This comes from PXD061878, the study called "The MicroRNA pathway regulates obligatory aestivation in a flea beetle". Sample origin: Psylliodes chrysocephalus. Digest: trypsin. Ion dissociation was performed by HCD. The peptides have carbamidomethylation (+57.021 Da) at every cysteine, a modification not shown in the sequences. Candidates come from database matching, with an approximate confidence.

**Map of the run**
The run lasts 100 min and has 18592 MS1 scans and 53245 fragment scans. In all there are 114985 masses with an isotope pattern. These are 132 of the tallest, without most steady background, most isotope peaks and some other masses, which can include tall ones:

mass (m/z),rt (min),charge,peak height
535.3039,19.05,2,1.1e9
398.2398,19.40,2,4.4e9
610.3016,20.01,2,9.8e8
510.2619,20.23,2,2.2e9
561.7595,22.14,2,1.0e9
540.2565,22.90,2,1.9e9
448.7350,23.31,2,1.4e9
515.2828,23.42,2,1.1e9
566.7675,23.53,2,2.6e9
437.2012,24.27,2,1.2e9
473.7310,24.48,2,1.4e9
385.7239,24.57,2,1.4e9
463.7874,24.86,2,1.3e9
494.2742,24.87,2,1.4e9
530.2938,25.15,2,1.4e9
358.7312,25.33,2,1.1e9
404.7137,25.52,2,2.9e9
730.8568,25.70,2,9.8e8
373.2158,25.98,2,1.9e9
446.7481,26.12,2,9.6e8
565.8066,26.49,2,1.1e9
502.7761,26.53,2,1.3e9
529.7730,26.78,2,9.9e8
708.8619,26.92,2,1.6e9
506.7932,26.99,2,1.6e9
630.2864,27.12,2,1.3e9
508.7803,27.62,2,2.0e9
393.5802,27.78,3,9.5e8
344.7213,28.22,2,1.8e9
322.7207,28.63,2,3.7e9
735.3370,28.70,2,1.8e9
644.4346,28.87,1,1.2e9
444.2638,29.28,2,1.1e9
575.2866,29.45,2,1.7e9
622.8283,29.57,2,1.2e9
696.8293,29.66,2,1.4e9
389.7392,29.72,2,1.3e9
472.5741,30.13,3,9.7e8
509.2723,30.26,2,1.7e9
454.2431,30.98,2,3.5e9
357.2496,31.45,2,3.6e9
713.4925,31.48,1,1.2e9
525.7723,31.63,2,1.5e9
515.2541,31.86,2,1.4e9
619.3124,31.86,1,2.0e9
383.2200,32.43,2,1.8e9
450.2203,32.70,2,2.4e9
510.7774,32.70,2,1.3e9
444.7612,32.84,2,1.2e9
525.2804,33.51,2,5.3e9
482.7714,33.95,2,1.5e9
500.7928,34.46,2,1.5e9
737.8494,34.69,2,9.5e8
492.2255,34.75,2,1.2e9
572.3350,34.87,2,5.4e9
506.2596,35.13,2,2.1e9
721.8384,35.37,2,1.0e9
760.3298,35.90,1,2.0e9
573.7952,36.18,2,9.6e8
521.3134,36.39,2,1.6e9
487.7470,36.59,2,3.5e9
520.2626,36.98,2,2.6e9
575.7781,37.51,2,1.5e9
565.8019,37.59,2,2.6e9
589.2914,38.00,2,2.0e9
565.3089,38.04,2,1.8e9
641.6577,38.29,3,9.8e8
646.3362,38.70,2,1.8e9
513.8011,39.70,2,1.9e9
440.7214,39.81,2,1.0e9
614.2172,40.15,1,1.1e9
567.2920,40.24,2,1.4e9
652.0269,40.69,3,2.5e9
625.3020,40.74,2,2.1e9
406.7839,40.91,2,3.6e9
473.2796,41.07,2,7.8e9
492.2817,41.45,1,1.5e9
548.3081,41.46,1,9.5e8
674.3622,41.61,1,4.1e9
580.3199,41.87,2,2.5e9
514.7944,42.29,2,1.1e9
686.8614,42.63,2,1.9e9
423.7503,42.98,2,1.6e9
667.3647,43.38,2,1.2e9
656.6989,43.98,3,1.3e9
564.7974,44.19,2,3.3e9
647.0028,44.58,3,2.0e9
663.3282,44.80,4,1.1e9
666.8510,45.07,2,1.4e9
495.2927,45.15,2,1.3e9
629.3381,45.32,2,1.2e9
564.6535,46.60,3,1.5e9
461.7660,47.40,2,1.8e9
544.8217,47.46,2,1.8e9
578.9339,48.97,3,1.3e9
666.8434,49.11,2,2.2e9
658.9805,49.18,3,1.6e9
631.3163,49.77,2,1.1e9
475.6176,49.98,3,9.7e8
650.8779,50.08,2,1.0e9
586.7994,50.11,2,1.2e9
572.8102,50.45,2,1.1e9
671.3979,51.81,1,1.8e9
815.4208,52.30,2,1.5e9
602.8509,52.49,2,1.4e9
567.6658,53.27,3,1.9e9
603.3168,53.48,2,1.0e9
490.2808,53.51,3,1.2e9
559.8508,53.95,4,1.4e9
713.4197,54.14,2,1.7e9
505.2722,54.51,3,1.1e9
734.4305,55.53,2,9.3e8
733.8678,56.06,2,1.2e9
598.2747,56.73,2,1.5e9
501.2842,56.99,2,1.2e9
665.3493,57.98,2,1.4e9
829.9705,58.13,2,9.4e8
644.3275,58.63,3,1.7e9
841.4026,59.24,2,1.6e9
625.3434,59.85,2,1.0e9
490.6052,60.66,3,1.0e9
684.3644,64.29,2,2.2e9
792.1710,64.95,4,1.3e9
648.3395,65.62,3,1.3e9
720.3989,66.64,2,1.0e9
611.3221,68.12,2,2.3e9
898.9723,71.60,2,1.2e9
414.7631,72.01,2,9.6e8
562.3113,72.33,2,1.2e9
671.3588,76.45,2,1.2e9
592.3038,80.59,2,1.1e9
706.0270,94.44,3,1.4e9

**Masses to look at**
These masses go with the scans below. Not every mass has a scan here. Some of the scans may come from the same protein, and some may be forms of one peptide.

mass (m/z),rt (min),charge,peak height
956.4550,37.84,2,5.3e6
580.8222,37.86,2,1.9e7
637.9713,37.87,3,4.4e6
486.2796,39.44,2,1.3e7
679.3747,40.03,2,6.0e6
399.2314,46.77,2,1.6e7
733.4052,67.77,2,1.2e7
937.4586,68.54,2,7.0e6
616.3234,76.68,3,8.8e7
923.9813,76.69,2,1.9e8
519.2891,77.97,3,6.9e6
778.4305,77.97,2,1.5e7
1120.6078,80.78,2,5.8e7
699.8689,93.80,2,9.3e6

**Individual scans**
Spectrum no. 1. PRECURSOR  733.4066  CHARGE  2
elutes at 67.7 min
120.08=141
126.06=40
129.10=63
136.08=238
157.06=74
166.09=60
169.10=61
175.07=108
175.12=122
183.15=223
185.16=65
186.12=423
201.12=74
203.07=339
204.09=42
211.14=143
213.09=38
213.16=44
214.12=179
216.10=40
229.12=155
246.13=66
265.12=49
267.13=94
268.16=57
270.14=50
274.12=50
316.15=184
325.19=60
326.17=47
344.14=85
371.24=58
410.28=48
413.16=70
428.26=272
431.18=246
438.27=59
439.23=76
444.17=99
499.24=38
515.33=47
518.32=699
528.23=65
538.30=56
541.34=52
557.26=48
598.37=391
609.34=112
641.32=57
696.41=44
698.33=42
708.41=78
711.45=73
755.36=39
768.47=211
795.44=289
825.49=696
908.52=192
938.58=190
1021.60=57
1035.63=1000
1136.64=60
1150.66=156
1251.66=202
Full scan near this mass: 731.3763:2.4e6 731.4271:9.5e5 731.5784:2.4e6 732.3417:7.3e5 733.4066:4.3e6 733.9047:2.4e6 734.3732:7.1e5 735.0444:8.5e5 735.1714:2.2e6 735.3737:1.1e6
Ion assignments: [(175.12, "y(1)"), (371.24, "y(3)"), (428.26, "y(4)"), (541.34, "y(5)"), (598.37, "y(6)"), (711.45, "y(7)"), (768.47, "y(8)"), (825.49, "y(9)"), (938.58, "y(10)"), (1035.63, "y(11)"), (518.32, "y(11)++"), (1150.66, "y(12)"), (203.07, "b(2)"), (316.15, "b(3)"), (431.18, "b(4)"), (528.23, "b(5)"), (641.32, "b(6)"), (698.33, "b(7)"), (755.36, "b(8)"), (175.07, "a(2)"), (183.15, "internal PL-CO"), (201.12, "internal DL-CO"), (211.14, "internal PL"), (213.09, "internal DP"), (229.12, "internal DL"), (268.16, "internal PLG"), (325.19, "internal PLGG"), (326.17, "internal LDP"), (344.14, "internal DLD"), (438.27, "internal PLGGI")]
Best hit: SDLDPLGGIGIGPVR, high, 99%
Source protein: Proteasome inhibitor PI31 subunit (PSYICH_LOCUS11603, A0A9P0D2Y6)

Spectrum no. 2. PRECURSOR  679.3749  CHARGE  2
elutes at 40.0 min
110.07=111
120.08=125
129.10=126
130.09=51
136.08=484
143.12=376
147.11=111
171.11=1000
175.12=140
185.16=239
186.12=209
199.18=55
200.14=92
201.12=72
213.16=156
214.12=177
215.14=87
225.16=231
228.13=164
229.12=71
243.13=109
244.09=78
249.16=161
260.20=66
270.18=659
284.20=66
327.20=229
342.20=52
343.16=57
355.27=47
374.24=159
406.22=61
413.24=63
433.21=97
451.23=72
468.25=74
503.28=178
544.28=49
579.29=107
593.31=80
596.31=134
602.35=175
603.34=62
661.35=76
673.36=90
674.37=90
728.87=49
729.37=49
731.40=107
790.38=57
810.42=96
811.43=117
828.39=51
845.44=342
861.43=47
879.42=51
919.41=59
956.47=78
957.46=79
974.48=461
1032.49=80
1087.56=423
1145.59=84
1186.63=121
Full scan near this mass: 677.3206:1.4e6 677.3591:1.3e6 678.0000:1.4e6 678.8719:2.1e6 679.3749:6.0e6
Ion assignments: [(147.11, "y(1)"), (260.20, "y(2)"), (374.24, "y(3)"), (503.28, "y(4)"), (602.35, "y(5)"), (731.40, "y(6)"), (845.44, "y(7)"), (974.48, "y(8)"), (1087.56, "y(9)"), (544.28, "y(9)++"), (1186.63, "y(10)"), (171.11, "b(2)"), (270.18, "b(3)"), (129.10, "y(1)-H2O"), (130.09, "y(1)-NH3"), (956.47, "y(8)-H2O"), (143.12, "a(2)"), (185.16, "internal VL-CO"), (200.14, "internal NL-CO"), (213.16, "internal VL"), (215.14, "internal LE-CO"), (228.13, "internal NL"), (243.13, "internal LE"), (244.09, "internal EN"), (284.20, "internal AVL"), (342.20, "internal VLE"), (343.16, "internal NEV"), (413.24, "internal AVLE")]
Best hit: VAVLENEVENLK as its M+1 isotope, high, 99%
Source protein: THD domain-containing protein (PSYICH_LOCUS4470, A0A9P0CS55)

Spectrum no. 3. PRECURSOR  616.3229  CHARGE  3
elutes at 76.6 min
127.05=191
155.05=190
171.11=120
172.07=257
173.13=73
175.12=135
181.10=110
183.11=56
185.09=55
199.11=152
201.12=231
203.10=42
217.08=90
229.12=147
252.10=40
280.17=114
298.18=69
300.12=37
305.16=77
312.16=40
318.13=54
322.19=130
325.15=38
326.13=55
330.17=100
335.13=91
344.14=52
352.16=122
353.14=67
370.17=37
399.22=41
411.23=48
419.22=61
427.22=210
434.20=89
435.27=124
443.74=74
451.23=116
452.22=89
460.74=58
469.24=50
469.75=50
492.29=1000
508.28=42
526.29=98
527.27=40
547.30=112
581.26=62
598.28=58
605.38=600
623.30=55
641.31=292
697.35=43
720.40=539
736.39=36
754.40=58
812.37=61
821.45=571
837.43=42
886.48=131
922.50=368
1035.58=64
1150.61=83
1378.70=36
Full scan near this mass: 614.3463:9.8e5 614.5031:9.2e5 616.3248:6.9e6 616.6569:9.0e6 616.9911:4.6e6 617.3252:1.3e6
Ion assignments: [(175.12, "y(1)"), (322.19, "y(2)"), (435.27, "y(3)"), (492.29, "y(4)"), (605.38, "y(5)"), (720.40, "y(6)"), (821.45, "y(7)"), (411.23, "y(7)++"), (922.50, "y(8)"), (1035.58, "y(9)"), (1150.61, "y(10)"), (172.07, "b(2)"), (370.17, "b(4)"), (469.24, "b(5)"), (598.28, "b(6)"), (697.35, "b(7)"), (812.37, "b(8)"), (305.16, "y(2)-NH3"), (155.05, "b(2)-NH3"), (252.10, "b(3)-NH3"), (352.16, "b(4)-H2O"), (353.14, "b(4)-NH3"), (451.23, "b(5)-H2O"), (452.22, "b(5)-NH3"), (581.26, "b(6)-NH3"), (171.11, "internal LG"), (173.13, "internal TV-CO"), (181.10, "internal PT-H2O"), (183.11, "internal TV-H2O"), (185.09, "internal TT-H2O"), (199.11, "internal PT"), (201.12, "internal TV"), (203.10, "internal TT"), (217.08, "internal TD"), (229.12, "internal VE"), (280.17, "internal PTV-H2O"), (298.18, "internal PTV"), (300.12, "internal TTD-H2O"), (312.16, "internal TVE-H2O"), (318.13, "internal TTD"), (326.13, "internal EVD-H2O"), (330.17, "internal TVE"), (344.14, "internal EVD"), (399.22, "internal DLGL"), (427.22, "internal PTVE"), (526.29, "internal PTVEV"), (641.31, "internal PTVEVD")]
Best hit: GNPTVEVDLTTDLGLFR, high, 99%
Source protein: Enolase (PSYICH_LOCUS12029, A0A9P0GK15)

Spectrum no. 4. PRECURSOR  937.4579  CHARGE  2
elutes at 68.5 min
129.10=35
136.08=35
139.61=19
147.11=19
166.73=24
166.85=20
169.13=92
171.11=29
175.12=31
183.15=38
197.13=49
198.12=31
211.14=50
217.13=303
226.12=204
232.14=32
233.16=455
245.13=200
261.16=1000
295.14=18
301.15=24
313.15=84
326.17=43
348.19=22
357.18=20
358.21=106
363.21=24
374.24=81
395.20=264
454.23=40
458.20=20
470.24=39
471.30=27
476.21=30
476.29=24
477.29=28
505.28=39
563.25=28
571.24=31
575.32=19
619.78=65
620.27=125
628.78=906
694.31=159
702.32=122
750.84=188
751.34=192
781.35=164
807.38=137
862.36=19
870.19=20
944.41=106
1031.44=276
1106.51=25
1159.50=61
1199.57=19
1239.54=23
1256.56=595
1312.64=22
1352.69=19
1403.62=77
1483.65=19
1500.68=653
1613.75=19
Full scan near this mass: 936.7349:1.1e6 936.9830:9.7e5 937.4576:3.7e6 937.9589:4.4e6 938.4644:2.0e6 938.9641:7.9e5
Ion assignments: [(175.12, "y(1)"), (232.14, "y(2)"), (395.20, "y(3)"), (694.31, "y(6)"), (781.35, "y(7)"), (944.41, "y(8)"), (1031.44, "y(9)"), (1159.50, "y(10)"), (1256.56, "y(11)"), (628.78, "y(11)++"), (1403.62, "y(12)"), (702.32, "y(12)++"), (1500.68, "y(13)"), (750.84, "y(13)++"), (1613.75, "y(14)"), (807.38, "y(14)++"), (261.16, "b(2)"), (374.24, "b(3)"), (1239.54, "y(11)-NH3"), (619.78, "y(11)-H2O++"), (620.27, "y(11)-NH3++"), (1483.65, "y(13)-NH3"), (233.16, "a(2)"), (183.15, "internal IP-CO"), (198.12, "internal PQ-CO"), (211.14, "internal IP"), (217.13, "internal PF-CO"), (226.12, "internal PQ"), (245.13, "internal PF"), (295.14, "internal PQS-H2O"), (313.15, "internal PQS"), (358.21, "internal FIP"), (470.24, "internal PFPQ"), (476.21, "internal PQSY"), (505.28, "internal FIPF"), (563.25, "internal PQSYS"), (136.08, "imm Y"), (751.34, "y(13)++ isotope")]
Best hit: IFIPFPQSYSPSDYGR, high, 99%
Source protein: Proteasome inhibitor PI31 subunit (PSYICH_LOCUS11603, A0A9P0D2Y6)

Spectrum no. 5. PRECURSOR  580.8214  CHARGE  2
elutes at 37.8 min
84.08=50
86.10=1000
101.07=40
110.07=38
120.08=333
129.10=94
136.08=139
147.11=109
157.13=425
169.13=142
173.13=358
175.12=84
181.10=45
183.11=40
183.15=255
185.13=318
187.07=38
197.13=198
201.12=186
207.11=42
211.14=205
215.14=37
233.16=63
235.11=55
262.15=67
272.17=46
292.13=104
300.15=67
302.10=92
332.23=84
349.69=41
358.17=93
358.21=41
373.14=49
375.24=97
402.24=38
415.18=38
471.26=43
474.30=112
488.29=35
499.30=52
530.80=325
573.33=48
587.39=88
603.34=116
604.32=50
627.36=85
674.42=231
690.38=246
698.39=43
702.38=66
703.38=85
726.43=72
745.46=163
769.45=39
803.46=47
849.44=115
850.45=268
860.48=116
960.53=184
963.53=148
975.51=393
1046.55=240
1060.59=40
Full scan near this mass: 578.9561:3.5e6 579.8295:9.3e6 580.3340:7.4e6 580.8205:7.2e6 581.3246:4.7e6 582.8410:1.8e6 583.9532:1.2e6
Ion assignments: [(175.12, "y(1)"), (262.15, "y(2)"), (375.24, "y(3)"), (474.30, "y(4)"), (587.39, "y(5)"), (674.42, "y(6)"), (745.46, "y(7)"), (860.48, "y(8)"), (975.51, "y(9)"), (1046.55, "y(10)"), (185.13, "b(2)"), (300.15, "b(3)"), (415.18, "b(4)"), (157.13, "a(2)"), (187.07, "internal AD"), (302.10, "internal ADD"), (373.14, "internal ADDA"), (86.10, "imm L/I")]
Best hit: IADDASLVLSR as its M+1 isotope, fairly high, 90%
Probably co-isolated: TVSFVQLNPR [z=2] - b(2) 201.12, y(2) 272.17, y(4) 499.30, y(5) 627.36, y(6) 726.43, y(8) 960.53

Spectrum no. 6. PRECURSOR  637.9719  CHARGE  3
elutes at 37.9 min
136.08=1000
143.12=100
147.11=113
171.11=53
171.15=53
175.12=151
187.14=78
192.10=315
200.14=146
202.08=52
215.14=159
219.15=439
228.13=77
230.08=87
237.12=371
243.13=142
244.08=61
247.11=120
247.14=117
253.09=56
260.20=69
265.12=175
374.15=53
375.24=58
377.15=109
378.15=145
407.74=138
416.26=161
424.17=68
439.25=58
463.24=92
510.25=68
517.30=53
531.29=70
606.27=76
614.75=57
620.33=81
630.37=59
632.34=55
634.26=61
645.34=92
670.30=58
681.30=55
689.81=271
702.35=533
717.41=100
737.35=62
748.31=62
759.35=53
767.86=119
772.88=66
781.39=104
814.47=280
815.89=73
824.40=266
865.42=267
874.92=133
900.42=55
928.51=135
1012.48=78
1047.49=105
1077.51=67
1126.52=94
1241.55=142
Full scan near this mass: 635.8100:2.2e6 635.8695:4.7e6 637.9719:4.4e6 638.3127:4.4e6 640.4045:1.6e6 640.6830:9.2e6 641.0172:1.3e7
Ion assignments: [(175.12, "y(1)"), (416.26, "y(3)"), (531.29, "y(4)"), (645.34, "y(5)"), (702.35, "y(6)"), (865.42, "y(7)"), (1012.48, "y(8)"), (1126.52, "y(9)"), (1241.55, "y(10)"), (689.81, "y(11)++"), (767.86, "y(13)++"), (824.40, "y(14)++"), (874.92, "y(15)++"), (265.12, "b(2)"), (900.42, "b(8)"), (1047.49, "b(9)"), (681.30, "y(11)-NH3++"), (759.35, "y(13)-NH3++"), (815.89, "y(14)-NH3++"), (247.11, "b(2)-H2O"), (237.12, "a(2)"), (143.12, "internal LG-CO"), (171.11, "internal LG"), (187.14, "internal TL-CO"), (215.14, "internal TL"), (230.08, "internal DN"), (253.09, "internal HD"), (377.15, "internal DNF"), (136.08, "imm Y")]
Best hit: YTLGVHDNFYGNDQLR, high, 99%
Source protein: THD domain-containing protein (PSYICH_LOCUS4470, A0A9P0CS55)

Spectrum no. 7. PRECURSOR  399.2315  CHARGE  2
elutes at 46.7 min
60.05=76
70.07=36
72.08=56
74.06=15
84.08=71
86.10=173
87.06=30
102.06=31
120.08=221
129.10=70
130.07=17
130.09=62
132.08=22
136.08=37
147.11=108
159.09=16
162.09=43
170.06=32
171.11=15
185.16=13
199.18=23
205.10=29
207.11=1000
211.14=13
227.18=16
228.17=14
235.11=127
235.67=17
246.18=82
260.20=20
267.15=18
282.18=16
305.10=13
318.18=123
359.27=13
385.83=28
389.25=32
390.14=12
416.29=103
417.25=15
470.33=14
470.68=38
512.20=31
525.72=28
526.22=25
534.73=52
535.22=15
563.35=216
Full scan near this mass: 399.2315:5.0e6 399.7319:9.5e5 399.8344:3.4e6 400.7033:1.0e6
Ion assignments: [(147.11, "y(1)"), (246.18, "y(2)"), (359.27, "y(3)"), (416.29, "y(4)"), (563.35, "y(5)"), (282.18, "y(5)++"), (235.11, "b(2)"), (129.10, "y(1)-H2O"), (130.09, "y(1)-NH3"), (228.17, "y(2)-H2O"), (60.05, "a(1)"), (207.11, "a(2)"), (171.11, "internal GL"), (205.10, "internal FG"), (318.18, "internal FGL"), (417.25, "internal FGLV"), (72.08, "imm V"), (84.08, "imm K-NH3"), (86.10, "imm L/I"), (120.08, "imm F")]
Best hit: SFFGLVK, high, 99%
Source protein: THD domain-containing protein (PSYICH_LOCUS4470, A0A9P0CS55)

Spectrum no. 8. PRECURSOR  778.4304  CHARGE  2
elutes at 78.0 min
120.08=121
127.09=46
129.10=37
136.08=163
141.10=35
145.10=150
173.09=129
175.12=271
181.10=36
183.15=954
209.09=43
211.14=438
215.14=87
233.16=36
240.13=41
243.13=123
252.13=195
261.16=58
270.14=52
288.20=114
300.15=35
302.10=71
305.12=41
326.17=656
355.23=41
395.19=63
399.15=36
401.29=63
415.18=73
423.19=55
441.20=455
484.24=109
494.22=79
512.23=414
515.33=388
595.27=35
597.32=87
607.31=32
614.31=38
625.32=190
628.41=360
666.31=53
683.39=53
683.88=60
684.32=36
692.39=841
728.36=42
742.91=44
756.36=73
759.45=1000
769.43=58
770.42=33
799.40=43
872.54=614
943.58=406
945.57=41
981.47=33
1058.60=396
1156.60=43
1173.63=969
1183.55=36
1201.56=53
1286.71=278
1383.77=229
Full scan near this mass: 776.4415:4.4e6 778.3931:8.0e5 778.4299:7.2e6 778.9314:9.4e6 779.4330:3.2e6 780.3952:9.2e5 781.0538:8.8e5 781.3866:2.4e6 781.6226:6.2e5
Ion assignments: [(175.12, "y(1)"), (288.20, "y(2)"), (401.29, "y(3)"), (515.33, "y(4)"), (628.41, "y(5)"), (759.45, "y(6)"), (872.54, "y(7)"), (943.58, "y(8)"), (1058.60, "y(9)"), (1173.63, "y(10)"), (1286.71, "y(11)"), (1383.77, "y(12)"), (692.39, "y(12)++"), (742.91, "y(13)++"), (173.09, "b(2)"), (270.14, "b(3)"), (684.32, "b(7)"), (1156.60, "y(10)-NH3"), (683.39, "y(12)-H2O++"), (252.13, "b(3)-H2O"), (595.27, "b(6)-H2O"), (666.31, "b(7)-H2O"), (145.10, "a(2)"), (183.15, "internal PL-CO"), (211.14, "internal PL"), (300.15, "internal DAI"), (302.10, "internal DDA"), (326.17, "internal PLD"), (415.18, "internal LDDA"), (441.20, "internal PLDD"), (512.23, "internal PLDDA"), (625.32, "internal PLDDAI")]
Best hit: ATPLDDAIMINLIR, high, 99%
Source protein: Proteasome inhibitor PI31 subunit (PSYICH_LOCUS11603, A0A9P0D2Y6)

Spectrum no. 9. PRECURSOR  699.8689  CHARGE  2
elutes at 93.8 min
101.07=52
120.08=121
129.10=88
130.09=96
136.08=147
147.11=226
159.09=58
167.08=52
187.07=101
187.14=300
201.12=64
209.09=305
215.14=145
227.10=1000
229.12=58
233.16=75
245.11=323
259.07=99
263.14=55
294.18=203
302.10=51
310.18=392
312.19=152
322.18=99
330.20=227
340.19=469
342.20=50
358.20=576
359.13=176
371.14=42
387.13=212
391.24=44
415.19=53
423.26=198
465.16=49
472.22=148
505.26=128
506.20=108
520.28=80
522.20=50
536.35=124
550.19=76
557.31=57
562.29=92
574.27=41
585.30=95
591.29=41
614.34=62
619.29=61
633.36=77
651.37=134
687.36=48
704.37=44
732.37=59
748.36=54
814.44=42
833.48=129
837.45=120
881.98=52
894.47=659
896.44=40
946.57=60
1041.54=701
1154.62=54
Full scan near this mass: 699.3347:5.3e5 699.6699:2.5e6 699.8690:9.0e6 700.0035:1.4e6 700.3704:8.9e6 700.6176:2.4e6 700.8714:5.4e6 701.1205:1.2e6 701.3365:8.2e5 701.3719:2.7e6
Ion assignments: [(147.11, "y(1)"), (310.18, "y(2)"), (423.26, "y(3)"), (536.35, "y(4)"), (651.37, "y(5)"), (837.45, "y(6)"), (894.47, "y(7)"), (1041.54, "y(8)"), (1154.62, "y(9)"), (245.11, "b(2)"), (358.20, "b(3)"), (505.26, "b(4)"), (562.29, "b(5)"), (748.36, "b(6)"), (129.10, "y(1)-H2O"), (130.09, "y(1)-NH3"), (633.36, "y(5)-H2O"), (227.10, "b(2)-H2O"), (340.19, "b(3)-H2O"), (330.20, "a(3)"), (187.14, "internal TL-CO"), (201.12, "internal DL-CO"), (215.14, "internal TL"), (229.12, "internal DL"), (342.20, "internal DLL"), (359.13, "internal GWD"), (472.22, "internal GWDL"), (506.20, "internal FGWD"), (120.08, "imm F"), (136.08, "imm Y"), (159.09, "imm W")]
Best hit: (ac)-TTLFGWDLLYK, high, 99%
Source protein: Proteasome inhibitor PI31 subunit (PSYICH_LOCUS11603, A0A9P0D2Y6)

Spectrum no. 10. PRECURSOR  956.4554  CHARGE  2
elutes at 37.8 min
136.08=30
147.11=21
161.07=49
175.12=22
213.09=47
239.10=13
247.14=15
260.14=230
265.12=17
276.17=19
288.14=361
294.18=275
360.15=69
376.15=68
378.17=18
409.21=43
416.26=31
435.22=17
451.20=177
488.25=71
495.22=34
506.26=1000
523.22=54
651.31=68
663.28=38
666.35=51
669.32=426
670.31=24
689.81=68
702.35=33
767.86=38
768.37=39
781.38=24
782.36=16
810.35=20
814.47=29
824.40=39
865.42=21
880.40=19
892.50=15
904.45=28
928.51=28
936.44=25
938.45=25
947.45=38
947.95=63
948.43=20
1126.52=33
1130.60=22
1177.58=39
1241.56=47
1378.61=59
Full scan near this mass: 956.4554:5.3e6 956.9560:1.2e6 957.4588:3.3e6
The same neutral mass as scan 6, in a different charge state and at about the same time. Recurring here: scan 6's y(3), y(6), y(7), y(9), y(10), y(11)++, y(13)++ and y(14)++.
Ion assignments: [(175.12, "y(1)"), (416.26, "y(3)"), (702.35, "y(6)"), (865.42, "y(7)"), (1126.52, "y(9)"), (1241.56, "y(10)"), (1378.61, "y(11)"), (689.81, "y(11)++"), (767.86, "y(13)++"), (824.40, "y(14)++"), (265.12, "b(2)"), (435.22, "b(4)"), (768.37, "b(7)-H2O"), (947.45, "precursor-H2O++"), (947.95, "precursor-NH3++"), (136.08, "imm Y")]
Best hit: YTLGVHDNFYGNDQLR, fairly high, 90%
Source protein: THD domain-containing protein (PSYICH_LOCUS4470, A0A9P0CS55)

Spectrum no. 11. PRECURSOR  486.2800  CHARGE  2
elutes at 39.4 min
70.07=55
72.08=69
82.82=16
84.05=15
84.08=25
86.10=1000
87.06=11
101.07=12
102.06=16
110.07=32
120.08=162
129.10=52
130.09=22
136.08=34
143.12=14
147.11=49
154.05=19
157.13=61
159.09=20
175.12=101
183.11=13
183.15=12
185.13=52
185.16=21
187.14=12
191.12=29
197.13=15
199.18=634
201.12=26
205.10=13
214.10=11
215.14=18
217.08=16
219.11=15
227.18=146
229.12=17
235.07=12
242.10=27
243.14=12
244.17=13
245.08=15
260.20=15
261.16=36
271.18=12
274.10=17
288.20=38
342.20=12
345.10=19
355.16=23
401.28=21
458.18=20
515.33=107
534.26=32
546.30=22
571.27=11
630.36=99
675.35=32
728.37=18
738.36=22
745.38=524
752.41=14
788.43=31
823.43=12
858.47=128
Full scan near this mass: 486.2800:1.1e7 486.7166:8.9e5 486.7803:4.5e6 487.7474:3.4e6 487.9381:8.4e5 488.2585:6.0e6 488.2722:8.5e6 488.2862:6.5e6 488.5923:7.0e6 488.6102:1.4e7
Ion assignments: [(175.12, "y(1)"), (288.20, "y(2)"), (401.28, "y(3)"), (515.33, "y(4)"), (630.36, "y(5)"), (745.38, "y(6)"), (858.47, "y(7)"), (227.18, "b(2)"), (342.20, "b(3)"), (571.27, "b(5)"), (271.18, "y(2)-NH3"), (199.18, "a(2)"), (201.12, "internal LD-CO"), (229.12, "internal LD"), (345.10, "internal DDN"), (86.10, "imm L/I"), (87.06, "imm N")]
Best hit: LLDDNLIR, high, 99%
Source protein: THD domain-containing protein (PSYICH_LOCUS4470, A0A9P0CS55)

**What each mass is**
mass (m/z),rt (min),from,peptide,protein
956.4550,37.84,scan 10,YTLGVHDNFYGNDQLR,THD domain-containing protein (A0A9P0CS55)
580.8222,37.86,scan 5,IADDASLVLSR as its M+1 isotope,-
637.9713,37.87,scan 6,YTLGVHDNFYGNDQLR,THD domain-containing protein (A0A9P0CS55)
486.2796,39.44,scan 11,LLDDNLIR,THD domain-containing protein (A0A9P0CS55)
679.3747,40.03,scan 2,VAVLENEVENLK as its M+1 isotope,THD domain-containing protein (A0A9P0CS55)
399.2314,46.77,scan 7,SFFGLVK,THD domain-containing protein (A0A9P0CS55)
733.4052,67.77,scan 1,SDLDPLGGIGIGPVR,Proteasome inhibitor PI31 subunit (A0A9P0D2Y6)
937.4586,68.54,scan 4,IFIPFPQSYSPSDYGR,Proteasome inhibitor PI31 subunit (A0A9P0D2Y6)
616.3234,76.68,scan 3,GNPTVEVDLTTDLGLFR,Enolase (A0A9P0GK15)
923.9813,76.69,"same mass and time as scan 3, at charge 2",GNPTVEVDLTTDLGLFR,Enolase (A0A9P0GK15)
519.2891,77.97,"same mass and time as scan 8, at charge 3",ATPLDDAIMINLIR,Proteasome inhibitor PI31 subunit (A0A9P0D2Y6)
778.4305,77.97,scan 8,ATPLDDAIMINLIR,Proteasome inhibitor PI31 subunit (A0A9P0D2Y6)
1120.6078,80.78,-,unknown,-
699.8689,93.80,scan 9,(ac)-TTLFGWDLLYK,Proteasome inhibitor PI31 subunit (A0A9P0D2Y6)

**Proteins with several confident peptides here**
- Scans 1, 4, 8 and 9: 4 peptides of Proteasome inhibitor PI31 subunit (PSYICH_LOCUS11603, A0A9P0D2Y6). These scans cover residues 2-12, 82-95 and 176-206 of its 284 residues.
- Scans 2, 6, 7, 10 and 11: 4 peptides of THD domain-containing protein (PSYICH_LOCUS4470, A0A9P0CS55). These scans cover residues 50-61, 69-76, 311-326 and 441-447 of its 453 residues.